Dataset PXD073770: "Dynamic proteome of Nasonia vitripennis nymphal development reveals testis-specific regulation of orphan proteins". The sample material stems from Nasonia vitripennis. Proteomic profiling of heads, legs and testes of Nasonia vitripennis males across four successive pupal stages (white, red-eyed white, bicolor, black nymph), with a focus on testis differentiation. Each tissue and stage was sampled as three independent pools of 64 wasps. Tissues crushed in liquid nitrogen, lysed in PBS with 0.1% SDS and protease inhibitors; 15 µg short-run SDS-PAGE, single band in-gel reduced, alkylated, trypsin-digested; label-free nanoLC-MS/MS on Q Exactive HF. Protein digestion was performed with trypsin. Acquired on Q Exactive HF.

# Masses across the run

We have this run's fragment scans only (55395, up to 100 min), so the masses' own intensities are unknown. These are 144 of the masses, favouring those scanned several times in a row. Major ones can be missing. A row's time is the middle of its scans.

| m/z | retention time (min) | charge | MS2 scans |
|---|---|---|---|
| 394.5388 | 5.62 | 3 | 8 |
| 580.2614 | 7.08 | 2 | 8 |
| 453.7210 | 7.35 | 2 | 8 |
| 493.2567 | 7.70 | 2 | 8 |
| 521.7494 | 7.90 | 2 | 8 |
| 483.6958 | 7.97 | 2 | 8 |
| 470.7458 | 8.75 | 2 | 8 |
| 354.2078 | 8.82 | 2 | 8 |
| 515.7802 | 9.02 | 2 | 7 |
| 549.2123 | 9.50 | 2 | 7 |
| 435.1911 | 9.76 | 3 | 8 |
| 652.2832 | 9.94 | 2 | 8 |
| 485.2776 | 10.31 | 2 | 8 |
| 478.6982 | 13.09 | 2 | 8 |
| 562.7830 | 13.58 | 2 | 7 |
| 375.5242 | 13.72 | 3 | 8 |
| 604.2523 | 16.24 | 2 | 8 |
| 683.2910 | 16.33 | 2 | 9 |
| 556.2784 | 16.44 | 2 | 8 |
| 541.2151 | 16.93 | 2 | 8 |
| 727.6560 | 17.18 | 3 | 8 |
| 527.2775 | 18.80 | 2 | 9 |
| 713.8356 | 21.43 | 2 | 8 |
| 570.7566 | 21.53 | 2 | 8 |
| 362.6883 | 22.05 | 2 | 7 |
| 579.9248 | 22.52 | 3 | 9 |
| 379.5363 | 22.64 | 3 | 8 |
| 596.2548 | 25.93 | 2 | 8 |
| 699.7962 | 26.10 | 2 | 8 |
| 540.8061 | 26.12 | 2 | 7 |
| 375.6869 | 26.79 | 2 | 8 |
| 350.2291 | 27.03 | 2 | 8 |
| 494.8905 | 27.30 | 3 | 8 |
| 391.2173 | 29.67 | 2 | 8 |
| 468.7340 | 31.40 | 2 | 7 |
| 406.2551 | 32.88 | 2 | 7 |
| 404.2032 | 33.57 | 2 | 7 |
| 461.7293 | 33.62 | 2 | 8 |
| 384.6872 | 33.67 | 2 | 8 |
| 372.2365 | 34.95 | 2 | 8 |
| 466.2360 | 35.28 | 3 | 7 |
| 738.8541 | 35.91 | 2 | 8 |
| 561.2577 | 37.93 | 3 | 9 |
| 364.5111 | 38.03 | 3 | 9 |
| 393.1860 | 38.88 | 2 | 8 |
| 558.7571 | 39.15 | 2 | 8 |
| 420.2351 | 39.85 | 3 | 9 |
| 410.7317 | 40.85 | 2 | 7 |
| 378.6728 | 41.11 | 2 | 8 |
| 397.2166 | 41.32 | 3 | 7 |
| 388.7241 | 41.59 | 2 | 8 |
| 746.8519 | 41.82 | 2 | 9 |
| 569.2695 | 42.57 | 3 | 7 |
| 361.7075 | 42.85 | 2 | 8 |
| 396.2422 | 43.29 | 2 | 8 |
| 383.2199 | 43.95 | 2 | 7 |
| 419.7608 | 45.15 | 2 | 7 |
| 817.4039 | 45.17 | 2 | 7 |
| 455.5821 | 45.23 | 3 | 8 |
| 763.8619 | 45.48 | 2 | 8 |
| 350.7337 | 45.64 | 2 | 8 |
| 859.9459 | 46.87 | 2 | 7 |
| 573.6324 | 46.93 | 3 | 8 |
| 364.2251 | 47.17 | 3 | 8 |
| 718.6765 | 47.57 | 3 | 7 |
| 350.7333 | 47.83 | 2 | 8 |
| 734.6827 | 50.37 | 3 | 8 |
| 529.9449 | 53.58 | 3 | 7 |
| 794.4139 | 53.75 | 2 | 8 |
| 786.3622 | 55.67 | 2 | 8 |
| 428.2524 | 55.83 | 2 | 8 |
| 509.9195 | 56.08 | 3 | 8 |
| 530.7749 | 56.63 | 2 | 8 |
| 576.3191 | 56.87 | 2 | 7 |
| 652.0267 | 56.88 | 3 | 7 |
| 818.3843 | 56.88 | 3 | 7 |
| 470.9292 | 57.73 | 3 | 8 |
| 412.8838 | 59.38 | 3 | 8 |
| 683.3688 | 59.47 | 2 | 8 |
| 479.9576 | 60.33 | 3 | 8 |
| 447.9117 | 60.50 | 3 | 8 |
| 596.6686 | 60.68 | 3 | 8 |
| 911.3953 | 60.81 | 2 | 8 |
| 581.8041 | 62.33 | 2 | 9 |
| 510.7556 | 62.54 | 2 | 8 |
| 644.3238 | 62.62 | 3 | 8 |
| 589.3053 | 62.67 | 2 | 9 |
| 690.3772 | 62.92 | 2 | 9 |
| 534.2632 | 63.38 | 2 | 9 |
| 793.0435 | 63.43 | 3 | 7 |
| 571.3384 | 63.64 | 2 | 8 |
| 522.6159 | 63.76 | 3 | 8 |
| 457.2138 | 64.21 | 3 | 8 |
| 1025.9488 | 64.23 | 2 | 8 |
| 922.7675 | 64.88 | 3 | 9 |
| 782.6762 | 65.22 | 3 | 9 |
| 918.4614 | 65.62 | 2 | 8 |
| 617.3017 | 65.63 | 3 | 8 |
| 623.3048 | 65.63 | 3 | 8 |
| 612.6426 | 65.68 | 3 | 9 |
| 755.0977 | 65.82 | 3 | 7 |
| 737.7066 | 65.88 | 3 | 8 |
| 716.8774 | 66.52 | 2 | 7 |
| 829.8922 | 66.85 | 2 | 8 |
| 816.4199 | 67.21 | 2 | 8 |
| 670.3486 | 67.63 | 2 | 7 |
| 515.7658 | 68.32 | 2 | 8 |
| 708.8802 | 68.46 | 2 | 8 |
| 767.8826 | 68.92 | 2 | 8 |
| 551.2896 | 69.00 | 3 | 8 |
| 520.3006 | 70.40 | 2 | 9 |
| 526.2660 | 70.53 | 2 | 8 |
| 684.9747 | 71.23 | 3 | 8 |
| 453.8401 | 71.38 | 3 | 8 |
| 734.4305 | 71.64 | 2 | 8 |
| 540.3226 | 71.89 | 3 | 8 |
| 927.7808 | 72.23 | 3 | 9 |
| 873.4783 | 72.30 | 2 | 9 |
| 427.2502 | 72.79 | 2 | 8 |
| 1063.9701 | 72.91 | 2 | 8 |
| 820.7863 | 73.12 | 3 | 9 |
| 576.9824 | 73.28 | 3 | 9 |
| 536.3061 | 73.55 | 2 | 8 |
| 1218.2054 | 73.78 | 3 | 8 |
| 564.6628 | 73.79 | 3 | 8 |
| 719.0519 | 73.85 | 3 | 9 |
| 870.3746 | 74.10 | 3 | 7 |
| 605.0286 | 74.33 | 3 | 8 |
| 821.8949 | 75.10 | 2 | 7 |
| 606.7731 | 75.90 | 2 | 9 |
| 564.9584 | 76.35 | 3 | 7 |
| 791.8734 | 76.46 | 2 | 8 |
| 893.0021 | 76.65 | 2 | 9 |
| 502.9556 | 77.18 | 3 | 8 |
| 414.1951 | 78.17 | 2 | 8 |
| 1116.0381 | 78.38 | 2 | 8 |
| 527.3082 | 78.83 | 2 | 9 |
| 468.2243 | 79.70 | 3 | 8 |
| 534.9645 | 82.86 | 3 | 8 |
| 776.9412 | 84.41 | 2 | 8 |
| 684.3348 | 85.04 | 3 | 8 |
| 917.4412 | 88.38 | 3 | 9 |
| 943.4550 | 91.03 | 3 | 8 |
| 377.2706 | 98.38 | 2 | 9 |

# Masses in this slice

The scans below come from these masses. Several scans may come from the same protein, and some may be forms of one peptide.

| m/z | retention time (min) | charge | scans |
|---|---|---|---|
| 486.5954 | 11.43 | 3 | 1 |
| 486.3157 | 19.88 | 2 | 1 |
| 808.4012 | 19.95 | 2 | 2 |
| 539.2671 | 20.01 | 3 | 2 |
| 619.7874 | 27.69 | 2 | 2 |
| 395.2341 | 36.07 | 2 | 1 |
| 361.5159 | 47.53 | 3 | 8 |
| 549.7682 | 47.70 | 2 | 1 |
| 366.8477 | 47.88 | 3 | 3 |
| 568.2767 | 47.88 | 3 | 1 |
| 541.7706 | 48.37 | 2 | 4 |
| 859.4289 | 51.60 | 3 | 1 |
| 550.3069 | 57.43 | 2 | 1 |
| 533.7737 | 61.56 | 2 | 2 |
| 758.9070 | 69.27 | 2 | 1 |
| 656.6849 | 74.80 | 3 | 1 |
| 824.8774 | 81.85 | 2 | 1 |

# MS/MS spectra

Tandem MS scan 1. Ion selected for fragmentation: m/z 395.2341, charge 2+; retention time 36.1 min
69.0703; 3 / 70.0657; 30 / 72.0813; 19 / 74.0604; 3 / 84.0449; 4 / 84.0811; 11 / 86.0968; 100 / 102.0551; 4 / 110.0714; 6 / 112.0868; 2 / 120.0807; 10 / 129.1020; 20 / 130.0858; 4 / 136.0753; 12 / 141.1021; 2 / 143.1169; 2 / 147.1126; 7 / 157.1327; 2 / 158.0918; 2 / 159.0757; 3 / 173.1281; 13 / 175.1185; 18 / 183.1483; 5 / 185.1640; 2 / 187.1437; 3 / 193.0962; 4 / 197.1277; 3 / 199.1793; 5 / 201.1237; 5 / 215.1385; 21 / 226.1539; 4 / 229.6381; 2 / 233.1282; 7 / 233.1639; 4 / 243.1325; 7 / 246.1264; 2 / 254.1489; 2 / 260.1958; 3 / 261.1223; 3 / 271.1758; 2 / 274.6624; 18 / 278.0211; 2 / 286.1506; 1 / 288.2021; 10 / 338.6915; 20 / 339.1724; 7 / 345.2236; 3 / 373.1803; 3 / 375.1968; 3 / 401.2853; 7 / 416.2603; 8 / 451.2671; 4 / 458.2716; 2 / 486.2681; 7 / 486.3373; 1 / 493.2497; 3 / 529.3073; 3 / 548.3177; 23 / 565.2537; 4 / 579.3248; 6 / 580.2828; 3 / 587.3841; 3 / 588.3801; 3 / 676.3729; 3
Interpretation: IPYAGIR
Reliability: 99%
Competing matches: none in contention
Marked peaks: 86.10 immonium L/I; 70.07 immonium P; 338.69 y(6)++; 175.12 y(1); 136.08 immonium Y; 288.20 y(2); 416.26 y(4); 233.13 internal-PY-CO; 579.32 y(5); 183.15 a(2); 676.37 y(6); 261.12 internal-PY; 345.22 y(3); 112.09 immonium R-NH3; 158.09 y(1)-NH3; 271.18 y(2)-NH3

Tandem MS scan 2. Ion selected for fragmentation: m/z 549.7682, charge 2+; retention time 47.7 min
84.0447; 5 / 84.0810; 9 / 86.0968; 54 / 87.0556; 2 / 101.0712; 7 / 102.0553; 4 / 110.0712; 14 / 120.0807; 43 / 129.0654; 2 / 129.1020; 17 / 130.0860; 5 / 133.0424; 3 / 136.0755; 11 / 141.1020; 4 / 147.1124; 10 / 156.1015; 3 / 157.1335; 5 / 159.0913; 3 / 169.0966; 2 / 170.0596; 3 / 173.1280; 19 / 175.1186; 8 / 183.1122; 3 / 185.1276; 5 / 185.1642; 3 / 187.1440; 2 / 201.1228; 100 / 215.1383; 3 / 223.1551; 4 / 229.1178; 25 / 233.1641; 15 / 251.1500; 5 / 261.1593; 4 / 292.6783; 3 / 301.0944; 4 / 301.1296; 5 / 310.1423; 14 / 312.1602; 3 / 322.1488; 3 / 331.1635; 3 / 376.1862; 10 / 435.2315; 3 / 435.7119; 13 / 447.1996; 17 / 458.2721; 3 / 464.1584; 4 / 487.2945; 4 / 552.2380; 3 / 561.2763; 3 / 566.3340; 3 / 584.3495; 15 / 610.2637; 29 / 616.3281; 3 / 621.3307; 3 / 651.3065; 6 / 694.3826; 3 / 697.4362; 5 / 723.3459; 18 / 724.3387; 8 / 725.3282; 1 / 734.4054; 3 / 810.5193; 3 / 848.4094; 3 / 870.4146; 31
Interpretation: DIFIYHM[+31.9898]K
Reliability: 90%
Competing matches: none in contention
Marked peaks: 201.12 a(2); 86.10 immonium L/I; 120.08 immonium F; 870.41 y(6); 610.26 y(4); 229.12 b(2); 723.35 y(5); 447.20 y(3); 129.10 y(1)-H2O; 233.16 internal-IF-CO; 310.14 y(2); 110.07 immonium H; 435.71 y(6)++; 136.08 immonium Y; 147.11 y(1); 376.19 b(3); 84.08 immonium K-NH3; 301.13 internal-YH; 130.09 y(1)-NH3; 301.09 internal-HM[+31.9898]; 464.16 internal-YHM[+31.9898]; 261.16 internal-IF; 561.28 internal-FIYH

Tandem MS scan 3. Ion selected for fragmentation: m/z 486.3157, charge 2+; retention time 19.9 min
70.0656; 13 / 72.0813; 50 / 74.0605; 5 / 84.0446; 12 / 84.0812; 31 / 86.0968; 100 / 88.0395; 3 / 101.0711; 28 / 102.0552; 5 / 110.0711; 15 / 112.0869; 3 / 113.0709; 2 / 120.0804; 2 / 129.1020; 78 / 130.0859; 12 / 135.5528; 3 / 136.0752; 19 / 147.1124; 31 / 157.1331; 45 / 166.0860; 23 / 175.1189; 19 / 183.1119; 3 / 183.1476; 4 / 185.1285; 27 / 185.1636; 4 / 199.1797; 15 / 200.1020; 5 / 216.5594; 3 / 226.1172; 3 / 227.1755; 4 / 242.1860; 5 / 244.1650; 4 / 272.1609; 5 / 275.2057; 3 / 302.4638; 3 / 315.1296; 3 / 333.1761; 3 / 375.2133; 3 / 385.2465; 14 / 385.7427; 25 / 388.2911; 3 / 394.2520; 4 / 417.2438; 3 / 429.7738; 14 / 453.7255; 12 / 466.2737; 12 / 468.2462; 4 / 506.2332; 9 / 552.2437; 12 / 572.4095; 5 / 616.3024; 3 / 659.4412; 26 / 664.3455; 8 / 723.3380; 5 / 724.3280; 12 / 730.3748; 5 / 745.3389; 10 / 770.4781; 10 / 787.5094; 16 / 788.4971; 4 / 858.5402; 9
Interpretation: LAQSAILKK
Reliability: 99%
Competing matches: none in contention
Marked peaks: 86.10 immonium L/I; 129.10 y(1)-H2O; 157.13 a(2); 147.11 y(1); 84.08 immonium K-NH3; 101.07 immonium Q; 185.13 b(2); 659.44 y(6); 385.74 y(7)-NH3++; 787.51 y(7); 199.18 internal-IL-CO; 429.77 y(8)++; 385.25 y(7)-H2O++; 84.04 immonium Q-NH3; 130.09 y(1)-NH3; 770.48 y(7)-NH3; 858.54 y(8); 572.41 y(5); 242.19 internal-LK; 272.16 internal-SAI; 200.10 internal-AQ; 227.18 internal-IL; 394.25 y(7)++; 388.29 y(3); 275.21 y(2)

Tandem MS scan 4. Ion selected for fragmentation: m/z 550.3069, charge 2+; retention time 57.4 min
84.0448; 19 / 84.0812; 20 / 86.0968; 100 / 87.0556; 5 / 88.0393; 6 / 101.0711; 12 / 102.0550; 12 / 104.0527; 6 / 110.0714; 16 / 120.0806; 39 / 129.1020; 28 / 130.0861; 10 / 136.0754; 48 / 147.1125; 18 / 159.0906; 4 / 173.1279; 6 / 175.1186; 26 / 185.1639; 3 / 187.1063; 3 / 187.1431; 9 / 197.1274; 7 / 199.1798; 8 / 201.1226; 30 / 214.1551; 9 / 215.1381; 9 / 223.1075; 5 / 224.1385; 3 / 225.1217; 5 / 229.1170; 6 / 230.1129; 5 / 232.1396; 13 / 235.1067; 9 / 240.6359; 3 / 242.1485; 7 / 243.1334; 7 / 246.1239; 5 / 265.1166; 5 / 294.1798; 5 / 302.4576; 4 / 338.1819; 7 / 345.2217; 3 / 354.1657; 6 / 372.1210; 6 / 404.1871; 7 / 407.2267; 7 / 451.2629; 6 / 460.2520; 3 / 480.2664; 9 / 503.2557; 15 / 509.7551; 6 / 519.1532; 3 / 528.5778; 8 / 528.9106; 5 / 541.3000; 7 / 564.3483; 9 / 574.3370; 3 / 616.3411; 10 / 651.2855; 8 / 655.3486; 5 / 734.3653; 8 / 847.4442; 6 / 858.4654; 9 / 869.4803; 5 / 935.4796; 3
Interpretation: QLELIVGDGR
Reliability: 99%
Competing matches: none in contention
Marked peaks: 86.10 immonium L/I; 175.12 y(1); 84.04 immonium E-H2O; 503.26 y(5); 232.14 y(2); 102.06 immonium E; 101.07 a(1); 616.34 y(6); 858.47 y(8); 214.16 a(2); 541.30 parent-H2O++; 404.19 y(4); 242.15 b(2); 354.17 b(3)-NH3; 88.04 immonium D; 225.12 b(2)-NH3; 224.14 b(2)-H2O

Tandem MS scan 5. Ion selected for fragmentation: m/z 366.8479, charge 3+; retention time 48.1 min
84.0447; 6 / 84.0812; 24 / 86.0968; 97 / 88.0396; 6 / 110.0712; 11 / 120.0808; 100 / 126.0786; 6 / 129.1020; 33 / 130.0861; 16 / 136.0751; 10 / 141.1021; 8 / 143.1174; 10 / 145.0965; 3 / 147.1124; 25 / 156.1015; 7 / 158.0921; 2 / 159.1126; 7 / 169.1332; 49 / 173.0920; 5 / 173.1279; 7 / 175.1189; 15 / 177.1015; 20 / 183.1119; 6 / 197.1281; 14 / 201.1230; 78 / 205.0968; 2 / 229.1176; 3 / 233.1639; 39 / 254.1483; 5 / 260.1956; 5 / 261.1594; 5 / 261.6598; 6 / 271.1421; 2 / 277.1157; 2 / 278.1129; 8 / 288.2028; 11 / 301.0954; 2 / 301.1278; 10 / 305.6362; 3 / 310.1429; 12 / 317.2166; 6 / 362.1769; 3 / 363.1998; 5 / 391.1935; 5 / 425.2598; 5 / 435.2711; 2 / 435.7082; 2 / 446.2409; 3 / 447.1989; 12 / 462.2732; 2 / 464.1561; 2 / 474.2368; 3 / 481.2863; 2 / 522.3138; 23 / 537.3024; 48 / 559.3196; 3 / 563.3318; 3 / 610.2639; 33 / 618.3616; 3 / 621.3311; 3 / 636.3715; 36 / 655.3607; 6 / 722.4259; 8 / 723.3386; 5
Same neutral mass as scan 2, in a different charge state and at about the same time. Shared peaks include that scan's b(2), y(1), y(2), y(3), y(4), y(5) and y(6)++.
Interpretation: DIFIYHM[+31.9898]K
Reliability: 90%
Competing matches: none in contention
Marked peaks: 120.08 immonium F; 86.10 immonium L/I; 201.12 a(2); 537.30 internal-IFIY; 233.16 internal-IF-CO; 610.26 y(4); 129.10 y(1)-H2O; 147.11 y(1); 84.08 immonium K-NH3; 130.09 y(1)-NH3; 310.14 y(2); 447.20 y(3); 110.07 immonium H; 301.13 internal-YH; 136.08 immonium Y; 88.04 a(1); 723.34 y(5); 261.16 internal-IF; 305.64 y(4)++; 229.12 b(2); 362.18 y(5)++; 435.71 y(6)++; 464.16 internal-YHM[+31.9898]; 301.10 internal-HM[+31.9898]

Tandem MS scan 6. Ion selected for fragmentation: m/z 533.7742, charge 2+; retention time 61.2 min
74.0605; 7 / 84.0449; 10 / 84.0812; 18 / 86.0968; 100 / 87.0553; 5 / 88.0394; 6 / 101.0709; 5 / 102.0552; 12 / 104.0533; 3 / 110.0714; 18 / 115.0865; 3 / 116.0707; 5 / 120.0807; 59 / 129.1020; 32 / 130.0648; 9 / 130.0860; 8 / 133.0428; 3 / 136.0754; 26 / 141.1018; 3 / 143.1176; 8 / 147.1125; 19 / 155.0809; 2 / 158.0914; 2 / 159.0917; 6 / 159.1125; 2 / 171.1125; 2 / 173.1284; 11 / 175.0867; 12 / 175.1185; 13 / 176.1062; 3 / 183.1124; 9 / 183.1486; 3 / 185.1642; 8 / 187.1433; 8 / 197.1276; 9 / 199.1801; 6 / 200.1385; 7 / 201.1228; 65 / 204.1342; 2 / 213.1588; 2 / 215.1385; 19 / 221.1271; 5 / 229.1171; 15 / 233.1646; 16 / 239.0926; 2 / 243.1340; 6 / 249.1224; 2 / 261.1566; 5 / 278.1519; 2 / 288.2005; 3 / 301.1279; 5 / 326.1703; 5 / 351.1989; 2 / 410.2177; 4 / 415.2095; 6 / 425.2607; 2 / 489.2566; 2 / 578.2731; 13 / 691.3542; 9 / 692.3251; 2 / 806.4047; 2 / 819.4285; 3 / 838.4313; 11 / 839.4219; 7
Compared with scan 2, the neutral mass is about 31.99 Da lighter. The peaks in common include that scan's b(2) and y(1). Shifted by that mass: that scan's y(2) to 278.15, y(3) to 415.21, y(4) to 578.27, y(5) to 691.35, y(6) to 838.43.
Interpretation: DIFIYHMK
Reliability: 99%
Competing matches: none in contention
Marked peaks: 86.10 immonium L/I; 201.12 a(2); 120.08 immonium F; 129.10 y(1)-H2O; 136.08 immonium Y; 147.11 y(1); 84.08 immonium K-NH3; 110.07 immonium H; 233.16 internal-IF-CO; 229.12 b(2); 578.27 y(4); 838.43 y(6); 691.35 y(5); 130.09 y(1)-NH3; 415.21 y(3); 88.04 a(1); 301.13 internal-YH; 261.16 internal-IF; 104.05 immonium M; 278.15 y(2)

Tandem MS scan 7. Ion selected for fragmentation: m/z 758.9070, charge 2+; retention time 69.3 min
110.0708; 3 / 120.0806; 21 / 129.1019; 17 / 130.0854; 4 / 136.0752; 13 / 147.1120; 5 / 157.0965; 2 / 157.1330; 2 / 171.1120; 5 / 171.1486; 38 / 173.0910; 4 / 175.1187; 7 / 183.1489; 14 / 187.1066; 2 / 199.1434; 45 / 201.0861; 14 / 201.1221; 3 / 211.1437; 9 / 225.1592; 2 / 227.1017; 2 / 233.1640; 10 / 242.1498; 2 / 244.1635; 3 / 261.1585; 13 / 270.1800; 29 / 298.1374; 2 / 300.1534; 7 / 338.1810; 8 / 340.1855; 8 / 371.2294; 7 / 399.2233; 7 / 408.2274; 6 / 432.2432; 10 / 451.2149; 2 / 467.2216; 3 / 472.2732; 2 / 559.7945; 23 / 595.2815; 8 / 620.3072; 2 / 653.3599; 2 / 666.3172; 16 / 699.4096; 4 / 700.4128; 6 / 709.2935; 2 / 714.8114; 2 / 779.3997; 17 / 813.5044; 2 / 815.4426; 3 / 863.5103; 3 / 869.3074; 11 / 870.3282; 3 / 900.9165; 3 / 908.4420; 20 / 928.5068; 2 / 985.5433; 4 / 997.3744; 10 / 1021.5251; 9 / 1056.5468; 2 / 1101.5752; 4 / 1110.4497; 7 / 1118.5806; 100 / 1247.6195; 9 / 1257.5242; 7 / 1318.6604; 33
Interpretation: VVAEPLELAQEYR
Reliability: 99%
Competing matches: none in contention
Marked peaks: 1118.58 y(9); 199.14 b(2); 171.15 a(2); 1318.66 y(11); 270.18 b(3); 559.79 y(9)++; 908.44 y(7); 779.40 y(6); 666.32 y(5); 201.09 internal-AE; 183.15 internal-PL-CO; 136.08 immonium Y; 211.14 internal-PL; 1247.62 y(10); 1021.53 y(8); 340.19 internal-EPL; 338.18 y(2); 595.28 y(4); 300.15 internal-VAE; 399.22 b(4); 175.12 y(1); 371.23 a(4); 171.11 internal-VA; 173.09 internal-AE-CO; 467.22 y(3); 298.14 internal-AEP; 227.10 internal-EP

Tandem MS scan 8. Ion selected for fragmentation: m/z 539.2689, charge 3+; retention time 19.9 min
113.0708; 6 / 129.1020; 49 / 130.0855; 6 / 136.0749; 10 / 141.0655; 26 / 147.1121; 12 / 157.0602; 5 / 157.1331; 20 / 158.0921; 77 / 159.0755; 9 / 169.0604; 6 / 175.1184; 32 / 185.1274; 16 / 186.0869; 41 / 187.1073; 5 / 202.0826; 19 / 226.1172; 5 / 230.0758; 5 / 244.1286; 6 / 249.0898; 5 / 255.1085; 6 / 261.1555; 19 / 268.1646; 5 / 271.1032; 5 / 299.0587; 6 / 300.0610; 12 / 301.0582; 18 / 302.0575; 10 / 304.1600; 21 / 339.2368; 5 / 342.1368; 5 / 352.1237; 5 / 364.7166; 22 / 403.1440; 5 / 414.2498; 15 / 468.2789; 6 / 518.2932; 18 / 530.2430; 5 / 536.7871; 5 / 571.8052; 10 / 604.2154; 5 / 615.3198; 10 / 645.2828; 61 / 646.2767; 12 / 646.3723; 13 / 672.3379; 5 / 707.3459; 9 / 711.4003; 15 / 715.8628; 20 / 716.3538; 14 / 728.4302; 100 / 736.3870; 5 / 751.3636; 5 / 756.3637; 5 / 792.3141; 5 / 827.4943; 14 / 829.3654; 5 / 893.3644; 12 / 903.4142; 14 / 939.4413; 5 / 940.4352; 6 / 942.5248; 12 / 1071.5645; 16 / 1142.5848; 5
Interpretation: NASNSAEDVPIKENK
Reliability: 99%
Competing matches: none in contention
Marked peaks: 728.43 y(6); 158.09 a(2); 129.10 y(1)-H2O; 186.09 b(2); 141.07 internal-AS-H2O; 364.72 y(6)++; 715.86 y(13)++; 202.08 internal-SN; 261.16 y(2); 518.29 y(4); 1071.56 y(9); 711.40 y(6)-NH3; 414.25 y(7)++; 827.49 y(7); 147.11 y(1); 942.52 y(8); 571.81 y(10)++; 615.32 y(11)++; 159.08 internal-AS; 707.35 y(13)-NH3++; 244.13 y(2)-NH3; 255.11 b(3)-H2O; 169.06 b(2)-NH3; 468.28 internal-PIKE; 130.09 y(1)-NH3; 751.36 y(14)++; 339.24 internal-PIK; 403.14 internal-SAED; 1142.58 y(10); 672.34 y(12)++

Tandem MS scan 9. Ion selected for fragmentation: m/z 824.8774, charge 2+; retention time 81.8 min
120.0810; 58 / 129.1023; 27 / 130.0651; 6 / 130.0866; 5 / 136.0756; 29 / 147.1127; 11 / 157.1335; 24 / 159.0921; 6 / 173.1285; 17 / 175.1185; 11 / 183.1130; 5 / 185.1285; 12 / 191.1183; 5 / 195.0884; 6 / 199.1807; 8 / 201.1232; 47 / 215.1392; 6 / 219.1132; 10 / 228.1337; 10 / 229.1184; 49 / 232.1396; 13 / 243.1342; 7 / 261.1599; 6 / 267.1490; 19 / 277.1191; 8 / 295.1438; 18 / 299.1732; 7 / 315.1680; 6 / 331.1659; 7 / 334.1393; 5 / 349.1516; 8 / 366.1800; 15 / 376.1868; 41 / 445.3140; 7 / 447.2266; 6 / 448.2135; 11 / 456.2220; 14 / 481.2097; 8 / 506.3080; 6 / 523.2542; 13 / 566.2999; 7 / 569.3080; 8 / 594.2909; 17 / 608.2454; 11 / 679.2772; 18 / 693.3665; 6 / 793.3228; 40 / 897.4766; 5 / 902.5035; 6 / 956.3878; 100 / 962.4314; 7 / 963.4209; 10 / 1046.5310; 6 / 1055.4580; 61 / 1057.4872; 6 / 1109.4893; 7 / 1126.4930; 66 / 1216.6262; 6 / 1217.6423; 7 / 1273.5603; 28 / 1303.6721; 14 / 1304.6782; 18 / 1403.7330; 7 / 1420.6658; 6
Interpretation: DIFFAVYNAC[+57.0215]SEGR
Reliability: 99%
Competing matches: none in contention
Marked peaks: 956.39 y(8); 1126.49 y(10); 1055.46 y(9); 120.08 immonium F; 229.12 b(2); 201.12 a(2); 376.19 b(3); 793.32 y(7); 136.08 immonium Y; 1273.56 y(11); 267.15 internal-FF-CO; 295.14 internal-FF; 679.28 y(6); 594.29 b(5); 366.18 internal-FFA; 232.14 y(2); 523.25 b(4); 608.25 y(5); 175.12 y(1); 448.21 y(4); 219.11 internal-FA; 349.15 internal-YNA; 566.30 a(5); 261.16 internal-IF; 693.37 b(6); 191.12 internal-FA-CO

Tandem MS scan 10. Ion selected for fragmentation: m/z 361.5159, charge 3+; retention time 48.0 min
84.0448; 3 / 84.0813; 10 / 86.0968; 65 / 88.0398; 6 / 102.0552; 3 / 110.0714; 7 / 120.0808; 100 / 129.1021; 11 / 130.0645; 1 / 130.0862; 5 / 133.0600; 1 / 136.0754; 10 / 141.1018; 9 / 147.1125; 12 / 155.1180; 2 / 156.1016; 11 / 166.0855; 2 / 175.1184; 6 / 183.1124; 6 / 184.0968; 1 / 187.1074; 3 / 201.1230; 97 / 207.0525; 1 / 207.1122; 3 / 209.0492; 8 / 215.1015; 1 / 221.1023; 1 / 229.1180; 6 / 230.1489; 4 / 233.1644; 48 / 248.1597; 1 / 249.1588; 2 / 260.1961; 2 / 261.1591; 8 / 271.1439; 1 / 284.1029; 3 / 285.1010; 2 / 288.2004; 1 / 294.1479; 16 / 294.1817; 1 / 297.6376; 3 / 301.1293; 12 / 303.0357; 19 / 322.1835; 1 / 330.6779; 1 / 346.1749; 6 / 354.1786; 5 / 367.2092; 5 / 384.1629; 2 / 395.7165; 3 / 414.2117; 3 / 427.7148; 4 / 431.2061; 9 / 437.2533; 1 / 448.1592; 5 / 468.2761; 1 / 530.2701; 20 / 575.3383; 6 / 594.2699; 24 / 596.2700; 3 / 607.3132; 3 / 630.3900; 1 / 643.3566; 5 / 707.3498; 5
Relative to scan 6, this peptide measures about 15.99 Da heavier. Recurring here: that scan's b(2) and y(1). Moved by the same mass: that scan's y(2) to 294.15, y(3) to 431.21, y(4) to 594.27, y(5) to 707.35.
Interpretation: DIFIYHM[+15.9949]K
Reliability: 99%
Competing matches: none in contention
Marked peaks: 120.08 immonium F; 201.12 a(2); 86.10 immonium L/I; 233.16 internal-IF-CO; 594.27 y(4); 530.27 y(4)-CH4SO; 294.15 y(2); 147.11 y(1); 301.13 internal-YH; 129.10 y(1)-H2O; 84.08 immonium K-NH3; 136.08 immonium Y; 431.21 y(3); 261.16 internal-IF; 110.07 immonium H; 88.04 a(1); 229.12 b(2); 354.18 y(5)++; 707.35 y(5); 130.09 y(1)-NH3; 367.21 y(3)-CH4SO; 643.36 y(5)-CH4SO; 427.71 y(6)++; 230.15 y(2)-CH4SO; 395.72 y(6)-CH4SO++; 297.64 y(4)++; 414.21 internal-IYH; 285.10 internal-HM[+15.9949]; 322.18 y(5)-CH4SO++

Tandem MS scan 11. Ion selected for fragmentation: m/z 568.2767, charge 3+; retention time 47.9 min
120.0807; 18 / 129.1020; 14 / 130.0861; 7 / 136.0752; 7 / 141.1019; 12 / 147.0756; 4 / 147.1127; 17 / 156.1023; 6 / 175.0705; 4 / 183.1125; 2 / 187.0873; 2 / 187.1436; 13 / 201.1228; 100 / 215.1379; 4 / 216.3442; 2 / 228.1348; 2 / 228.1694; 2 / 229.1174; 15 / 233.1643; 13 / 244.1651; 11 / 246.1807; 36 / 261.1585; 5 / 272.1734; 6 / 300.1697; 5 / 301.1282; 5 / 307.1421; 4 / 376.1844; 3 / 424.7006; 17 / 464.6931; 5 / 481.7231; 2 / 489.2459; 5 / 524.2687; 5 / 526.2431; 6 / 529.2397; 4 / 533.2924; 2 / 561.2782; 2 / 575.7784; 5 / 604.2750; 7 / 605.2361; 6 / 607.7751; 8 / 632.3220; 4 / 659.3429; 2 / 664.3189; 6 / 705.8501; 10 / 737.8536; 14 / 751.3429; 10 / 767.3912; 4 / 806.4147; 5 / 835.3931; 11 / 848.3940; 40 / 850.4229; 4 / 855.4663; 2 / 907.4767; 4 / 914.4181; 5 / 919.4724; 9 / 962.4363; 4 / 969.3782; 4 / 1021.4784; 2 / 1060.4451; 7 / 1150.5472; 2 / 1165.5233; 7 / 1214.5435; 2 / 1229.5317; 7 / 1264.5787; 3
Against scan 10, the neutral mass is about 620.28 Da heavier. Shared peaks include scan 10's b(2) and y(1). Moved by the same mass, divided by the ion's charge: that scan's y(2) to 914.42 (y(7) here), y(4) to 1214.54 (y(9) here), y(4)++ to 607.78 (y(9)++ here), y(5)++ to 664.32 (y(10)++ here), y(6)++ to 737.85 (y(11)++ here).
Interpretation: DIFIYHM[+15.9949]KDYDVK
Reliability: 99%
Competing matches: none in contention
Marked peaks: 201.12 a(2); 246.18 y(2); 120.08 immonium F; 147.11 y(1); 229.12 b(2); 129.10 y(1)-H2O; 737.85 y(11)++; 233.16 internal-IF-CO; 705.85 y(11)-CH4SO++; 607.78 y(9)++; 130.09 y(1)-NH3; 136.08 immonium Y; 526.24 y(8)++; 664.32 y(10)++; 261.16 internal-IF; 524.27 y(4); 575.78 y(9)-CH4SO++; 914.42 y(7); 301.13 internal-YH; 767.39 y(6); 850.42 y(7)-CH4SO; 632.32 y(10)-CH4SO++; 376.18 b(3); 228.17 y(2)-H2O; 561.28 internal-FIYH; 1150.55 y(9)-CH4SO; 1214.54 y(9)
Apparently also in the isolation window: SSNPFDNMPK [z=2] - 175.07 b(2); 244.17 y(2); 489.25 y(4); 604.28 y(5); 751.34 y(6); 848.39 y(7); 962.44 y(8)

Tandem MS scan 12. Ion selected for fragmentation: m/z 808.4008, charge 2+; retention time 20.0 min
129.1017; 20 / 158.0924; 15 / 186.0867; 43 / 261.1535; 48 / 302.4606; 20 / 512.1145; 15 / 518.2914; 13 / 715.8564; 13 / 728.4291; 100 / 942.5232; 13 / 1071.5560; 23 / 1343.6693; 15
The same neutral mass as scan 8, at another charge and at about the same time. The peaks in common include that scan's b(2), y(2), y(4), y(6), y(8), y(9) and y(13)++.
Interpretation: NASNSAEDVPIKENK
Reliability: 99%
Competing matches: none in contention
Marked peaks: 728.43 y(6); 261.15 y(2); 186.09 b(2); 1071.56 y(9); 129.10 y(1)-H2O; 1343.67 y(12); 158.09 a(2); 942.52 y(8); 715.86 y(13)++; 518.29 y(4)

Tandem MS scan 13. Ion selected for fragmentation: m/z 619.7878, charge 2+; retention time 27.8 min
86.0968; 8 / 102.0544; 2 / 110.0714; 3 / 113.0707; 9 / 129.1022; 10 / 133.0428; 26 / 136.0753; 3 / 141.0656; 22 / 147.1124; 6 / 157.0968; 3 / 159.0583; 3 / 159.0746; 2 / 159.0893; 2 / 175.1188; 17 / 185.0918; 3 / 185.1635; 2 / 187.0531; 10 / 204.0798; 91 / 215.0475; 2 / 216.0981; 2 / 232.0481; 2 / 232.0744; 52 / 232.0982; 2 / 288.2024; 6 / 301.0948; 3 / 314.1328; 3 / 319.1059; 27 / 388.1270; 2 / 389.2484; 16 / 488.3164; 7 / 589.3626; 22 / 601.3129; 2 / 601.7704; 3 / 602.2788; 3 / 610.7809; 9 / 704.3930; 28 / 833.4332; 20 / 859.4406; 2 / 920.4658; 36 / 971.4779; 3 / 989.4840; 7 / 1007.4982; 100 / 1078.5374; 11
Interpretation: C[+57.0215]ASSEDTVTLR
Reliability: 99%
Competing matches: none in contention
Marked peaks: 1007.50 y(9); 204.08 a(2); 232.07 b(2); 920.47 y(8); 704.39 y(6); 319.11 b(3); 133.04 a(1); 589.36 y(5); 141.07 internal-AS-H2O; 833.43 y(7); 175.12 y(1); 389.25 y(3); 1078.54 y(10); 610.78 parent-H2O++; 86.10 immonium L/I; 989.48 y(9)-H2O; 488.32 y(4); 288.20 y(2); 301.09 b(3)-H2O; 102.05 immonium E; 388.13 b(4)-H2O; 159.07 internal-AS

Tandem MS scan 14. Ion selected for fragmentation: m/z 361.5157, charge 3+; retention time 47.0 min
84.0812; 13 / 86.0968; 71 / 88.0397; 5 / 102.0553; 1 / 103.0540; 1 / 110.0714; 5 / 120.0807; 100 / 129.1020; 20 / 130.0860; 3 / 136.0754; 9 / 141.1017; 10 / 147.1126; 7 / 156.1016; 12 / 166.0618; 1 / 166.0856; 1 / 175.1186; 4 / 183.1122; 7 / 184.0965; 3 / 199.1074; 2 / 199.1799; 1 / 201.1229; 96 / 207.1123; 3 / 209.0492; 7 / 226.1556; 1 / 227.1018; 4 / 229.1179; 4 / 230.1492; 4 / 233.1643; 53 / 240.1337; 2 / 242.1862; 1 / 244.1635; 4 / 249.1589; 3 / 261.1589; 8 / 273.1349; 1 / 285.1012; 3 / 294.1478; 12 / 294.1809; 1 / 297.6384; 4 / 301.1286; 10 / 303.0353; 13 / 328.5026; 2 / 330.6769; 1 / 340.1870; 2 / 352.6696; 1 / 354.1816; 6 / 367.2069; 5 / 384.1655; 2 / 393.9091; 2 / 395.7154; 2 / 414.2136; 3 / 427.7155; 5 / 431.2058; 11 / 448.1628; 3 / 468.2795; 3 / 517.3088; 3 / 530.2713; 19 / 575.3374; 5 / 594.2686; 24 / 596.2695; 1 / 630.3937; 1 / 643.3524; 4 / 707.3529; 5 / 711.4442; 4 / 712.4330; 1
Same precursor as scan 10. Shared peaks include scan 10's y(1), y(2), y(3), y(4), y(4)++, y(5), y(5)++ and y(6)++.
Interpretation: DIFIYHM[+15.9949]K
Reliability: 99%
Competing matches: none in contention
Marked peaks: 120.08 immonium F; 201.12 a(2); 86.10 immonium L/I; 233.16 internal-IF-CO; 594.27 y(4); 129.10 y(1)-H2O; 530.27 y(4)-CH4SO; 84.08 immonium K-NH3; 294.15 y(2); 431.21 y(3); 301.13 internal-YH; 136.08 immonium Y; 261.16 internal-IF; 147.11 y(1); 354.18 y(5)++; 427.72 y(6)++; 707.35 y(5); 88.04 a(1); 110.07 immonium H; 367.21 y(3)-CH4SO; 229.12 b(2); 643.35 y(5)-CH4SO; 297.64 y(4)++; 230.15 y(2)-CH4SO; 448.16 internal-YHM[+15.9949]; 130.09 y(1)-NH3; 285.10 internal-HM[+15.9949]; 414.21 internal-IYH; 395.72 y(6)-CH4SO++; 273.13 internal-YH-CO

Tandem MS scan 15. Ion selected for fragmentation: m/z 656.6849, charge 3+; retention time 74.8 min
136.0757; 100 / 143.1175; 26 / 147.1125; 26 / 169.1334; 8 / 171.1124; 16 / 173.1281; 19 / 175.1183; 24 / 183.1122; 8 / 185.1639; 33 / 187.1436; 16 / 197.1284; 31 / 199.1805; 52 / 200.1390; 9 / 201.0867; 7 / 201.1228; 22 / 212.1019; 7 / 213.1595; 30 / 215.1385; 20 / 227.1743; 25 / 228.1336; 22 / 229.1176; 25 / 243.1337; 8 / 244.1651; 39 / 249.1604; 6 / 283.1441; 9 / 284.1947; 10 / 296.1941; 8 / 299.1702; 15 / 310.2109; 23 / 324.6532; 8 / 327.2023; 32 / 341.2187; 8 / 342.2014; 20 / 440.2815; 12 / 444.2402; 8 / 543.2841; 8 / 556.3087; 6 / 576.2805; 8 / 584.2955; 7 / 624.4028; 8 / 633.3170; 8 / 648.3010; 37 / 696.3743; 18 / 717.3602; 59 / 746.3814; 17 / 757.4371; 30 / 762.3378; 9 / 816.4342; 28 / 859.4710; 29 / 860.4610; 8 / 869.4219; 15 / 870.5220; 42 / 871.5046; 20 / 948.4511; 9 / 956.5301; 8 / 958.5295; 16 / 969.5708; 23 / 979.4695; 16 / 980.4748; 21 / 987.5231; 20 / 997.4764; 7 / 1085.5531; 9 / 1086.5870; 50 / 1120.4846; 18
Interpretation: VAQLKDFGQYVAEC[+57.0215]LPK via the M+2 peak
Reliability: 90%
Competing matches: none in contention
Marked peaks: 136.08 immonium Y; 717.36 y(6); 244.17 y(2); 859.47 b(8); 816.43 y(7); 147.11 y(1); 143.12 a(2); 987.52 b(9); 171.11 b(2); 299.17 b(3)

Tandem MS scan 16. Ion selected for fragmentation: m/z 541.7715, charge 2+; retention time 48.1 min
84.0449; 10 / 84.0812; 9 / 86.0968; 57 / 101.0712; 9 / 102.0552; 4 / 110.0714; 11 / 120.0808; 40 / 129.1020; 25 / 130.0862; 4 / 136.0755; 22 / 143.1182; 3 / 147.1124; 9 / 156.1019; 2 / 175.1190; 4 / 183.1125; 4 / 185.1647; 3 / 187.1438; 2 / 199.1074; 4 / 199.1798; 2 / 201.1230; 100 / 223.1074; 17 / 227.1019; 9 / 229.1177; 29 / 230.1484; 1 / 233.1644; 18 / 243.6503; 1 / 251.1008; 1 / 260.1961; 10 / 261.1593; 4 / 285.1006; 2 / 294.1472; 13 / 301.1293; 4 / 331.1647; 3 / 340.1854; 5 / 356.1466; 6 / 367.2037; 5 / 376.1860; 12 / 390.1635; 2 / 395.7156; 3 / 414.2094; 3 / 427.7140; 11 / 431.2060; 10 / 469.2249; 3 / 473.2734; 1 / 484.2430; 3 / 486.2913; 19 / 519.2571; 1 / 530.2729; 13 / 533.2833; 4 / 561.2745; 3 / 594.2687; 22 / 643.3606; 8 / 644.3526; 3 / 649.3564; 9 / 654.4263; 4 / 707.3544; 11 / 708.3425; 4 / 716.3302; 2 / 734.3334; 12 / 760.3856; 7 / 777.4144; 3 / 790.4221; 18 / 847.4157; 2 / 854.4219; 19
Same neutral mass as scan 10, in a different charge state and at about the same time. The peaks in common include that scan's b(2), y(1), y(2), y(3), y(4), y(5) and y(6)++.
Interpretation: DIFIYHM[+15.9949]K
Reliability: 99%
Competing matches: none in contention
Marked peaks: 201.12 a(2); 86.10 immonium L/I; 120.08 immonium F; 229.12 b(2); 129.10 y(1)-H2O; 594.27 y(4); 136.08 immonium Y; 854.42 y(6); 790.42 y(6)-CH4SO; 233.16 internal-IF-CO; 294.15 y(2); 530.27 y(4)-CH4SO; 376.19 b(3); 427.71 y(6)++; 110.07 immonium H; 707.35 y(5); 431.21 y(3); 147.11 y(1); 84.08 immonium K-NH3; 130.09 y(1)-NH3; 261.16 internal-IF; 301.13 internal-YH; 395.72 y(6)-CH4SO++; 414.21 internal-IYH; 285.10 internal-HM[+15.9949]; 230.15 y(2)-CH4SO

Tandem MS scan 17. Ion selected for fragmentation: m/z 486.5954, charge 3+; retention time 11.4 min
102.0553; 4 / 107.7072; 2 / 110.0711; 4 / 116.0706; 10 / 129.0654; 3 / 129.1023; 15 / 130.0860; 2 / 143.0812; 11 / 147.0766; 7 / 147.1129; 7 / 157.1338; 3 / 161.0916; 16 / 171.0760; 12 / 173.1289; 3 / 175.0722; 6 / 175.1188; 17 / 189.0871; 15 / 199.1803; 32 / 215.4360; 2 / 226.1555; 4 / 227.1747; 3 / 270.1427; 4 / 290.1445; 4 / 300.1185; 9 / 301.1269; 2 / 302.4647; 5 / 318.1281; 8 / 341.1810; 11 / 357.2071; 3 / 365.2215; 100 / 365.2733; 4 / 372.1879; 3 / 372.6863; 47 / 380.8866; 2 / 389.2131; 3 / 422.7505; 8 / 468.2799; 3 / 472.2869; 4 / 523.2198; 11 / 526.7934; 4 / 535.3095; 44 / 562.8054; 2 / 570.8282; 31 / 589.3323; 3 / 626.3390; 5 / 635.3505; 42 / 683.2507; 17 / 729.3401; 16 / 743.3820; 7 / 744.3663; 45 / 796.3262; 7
Interpretation: STEAPKDTRPTVR
Reliability: 99%
Competing matches: none in contention
Marked peaks: 365.22 y(6)++; 535.31 y(9)++; 635.35 y(11)++; 570.83 y(10)++; 175.12 y(1); 729.34 b(7); 161.09 a(2); 189.09 b(2); 171.08 b(2)-H2O; 341.18 internal-PKD; 300.12 b(3)-H2O; 318.13 b(3); 626.34 y(11)-H2O++; 526.79 y(9)-NH3++; 102.06 immonium E; 472.29 y(4); 226.16 internal-PK; 380.89 y(10)+++

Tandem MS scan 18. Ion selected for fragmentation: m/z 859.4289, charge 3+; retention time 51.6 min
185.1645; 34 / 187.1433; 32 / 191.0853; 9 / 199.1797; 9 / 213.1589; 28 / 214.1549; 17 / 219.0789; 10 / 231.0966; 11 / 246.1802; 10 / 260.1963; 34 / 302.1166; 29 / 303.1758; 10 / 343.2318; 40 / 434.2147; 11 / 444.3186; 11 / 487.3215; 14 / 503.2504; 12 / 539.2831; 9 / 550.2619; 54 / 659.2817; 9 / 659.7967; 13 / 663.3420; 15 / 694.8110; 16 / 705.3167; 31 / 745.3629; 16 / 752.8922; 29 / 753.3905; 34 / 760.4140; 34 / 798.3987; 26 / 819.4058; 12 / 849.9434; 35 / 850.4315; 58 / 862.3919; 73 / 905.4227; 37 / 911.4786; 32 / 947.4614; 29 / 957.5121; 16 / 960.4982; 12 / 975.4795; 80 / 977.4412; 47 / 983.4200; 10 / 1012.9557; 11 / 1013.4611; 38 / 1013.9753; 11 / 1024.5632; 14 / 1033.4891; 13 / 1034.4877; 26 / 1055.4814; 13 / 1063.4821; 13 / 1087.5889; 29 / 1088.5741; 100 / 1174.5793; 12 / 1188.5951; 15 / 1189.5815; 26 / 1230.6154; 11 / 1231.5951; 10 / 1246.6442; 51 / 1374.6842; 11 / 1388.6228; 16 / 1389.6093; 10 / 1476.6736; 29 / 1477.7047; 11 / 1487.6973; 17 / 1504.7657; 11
Interpretation: LAQTADSDKEEEAVLIDM[+15.9949]QEPVK via the M+1 peak
Reliability: 85%
Competing matches: none in contention
Marked peaks: 1088.57 y(9); 975.48 y(8); 862.39 y(7); 343.23 y(3); 911.48 y(8)-CH4SO; 798.40 y(7)-CH4SO; 1487.70 b(14); 694.81 b(13)++; 1388.62 b(13); 1024.56 y(9)-CH4SO; 246.18 y(2); 1231.60 y(22)++; 659.28 b(12)++

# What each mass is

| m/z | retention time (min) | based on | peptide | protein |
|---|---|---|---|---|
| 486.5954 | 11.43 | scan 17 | STEAPKDTRPTVR | NADH dehydrogenase [ubiquinone] iron-sulfur protein 3, mitochondrial (A0A7M6UP25) |
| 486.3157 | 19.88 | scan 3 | LAQSAILKK | DNA sliding clamp PCNA (A0A7M7G5P3) |
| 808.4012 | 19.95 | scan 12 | NASNSAEDVPIKENK | NADH dehydrogenase [ubiquinone] iron-sulfur protein 3, mitochondrial (A0A7M6UP25) |
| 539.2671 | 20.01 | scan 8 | NASNSAEDVPIKENK | NADH dehydrogenase [ubiquinone] iron-sulfur protein 3, mitochondrial (A0A7M6UP25) |
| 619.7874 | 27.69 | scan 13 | C[+57.0215]ASSEDTVTLR | DNA sliding clamp PCNA (A0A7M7G5P3) |
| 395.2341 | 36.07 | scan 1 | IPYAGIR | Eukaryotic translation initiation factor 5B (A0A7M7QB88) |
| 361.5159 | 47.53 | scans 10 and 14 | DIFIYHM[+15.9949]K | Uncharacterized protein (A0A7M7IX93) |
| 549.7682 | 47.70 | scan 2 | DIFIYHM[+31.9898]K | Uncharacterized protein (A0A7M7IX93) |
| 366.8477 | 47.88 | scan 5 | DIFIYHM[+31.9898]K | Uncharacterized protein (A0A7M7IX93) |
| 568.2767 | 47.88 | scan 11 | DIFIYHM[+15.9949]KDYDVK | Uncharacterized protein (A0A7M7IX93) |
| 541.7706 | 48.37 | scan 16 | DIFIYHM[+15.9949]K | Uncharacterized protein (A0A7M7IX93) |
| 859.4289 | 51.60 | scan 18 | LAQTADSDKEEEAVLIDM[+15.9949]QEPVK via the M+1 peak | DNA sliding clamp PCNA (A0A7M7G5P3) |
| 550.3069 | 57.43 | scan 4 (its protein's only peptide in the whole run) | QLELIVGDGR | Protein-L-isoaspartate O-methyltransferase (A0A7M7PV30) (rests on one peptide) |
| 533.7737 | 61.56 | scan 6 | DIFIYHMK | Uncharacterized protein (A0A7M7IX93) |
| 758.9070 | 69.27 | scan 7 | VVAEPLELAQEYR | NADH dehydrogenase [ubiquinone] iron-sulfur protein 3, mitochondrial (A0A7M6UP25) |
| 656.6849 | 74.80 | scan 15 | VAQLKDFGQYVAEC[+57.0215]LPK via the M+2 peak | NADH dehydrogenase [ubiquinone] iron-sulfur protein 3, mitochondrial (A0A7M6UP25) |
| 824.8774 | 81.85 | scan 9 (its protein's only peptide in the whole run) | DIFFAVYNAC[+57.0215]SEGR | OBP24 (rests on one peptide) |

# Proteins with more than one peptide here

- Scans 2, 5, 6, 10, 11, 14 and 16: 2 peptides of Uncharacterized protein (A0A7M7IX93). These scans cover residues 681-693 of its 698 residues.
- Scans 3, 13 and 18: 3 peptides of DNA sliding clamp PCNA (100121590, A0A7M7G5P3). These scans cover residues 6-14, 81-91 and 182-204 of its 261 residues.
- Scans 7, 8, 12, 15 and 17: 4 peptides of NADH dehydrogenase [ubiquinone] iron-sulfur protein 3, mitochondrial (100121574, A0A7M6UP25). These scans cover residues 39-51, 58-74, 222-234 and 250-264 of its 264 residues.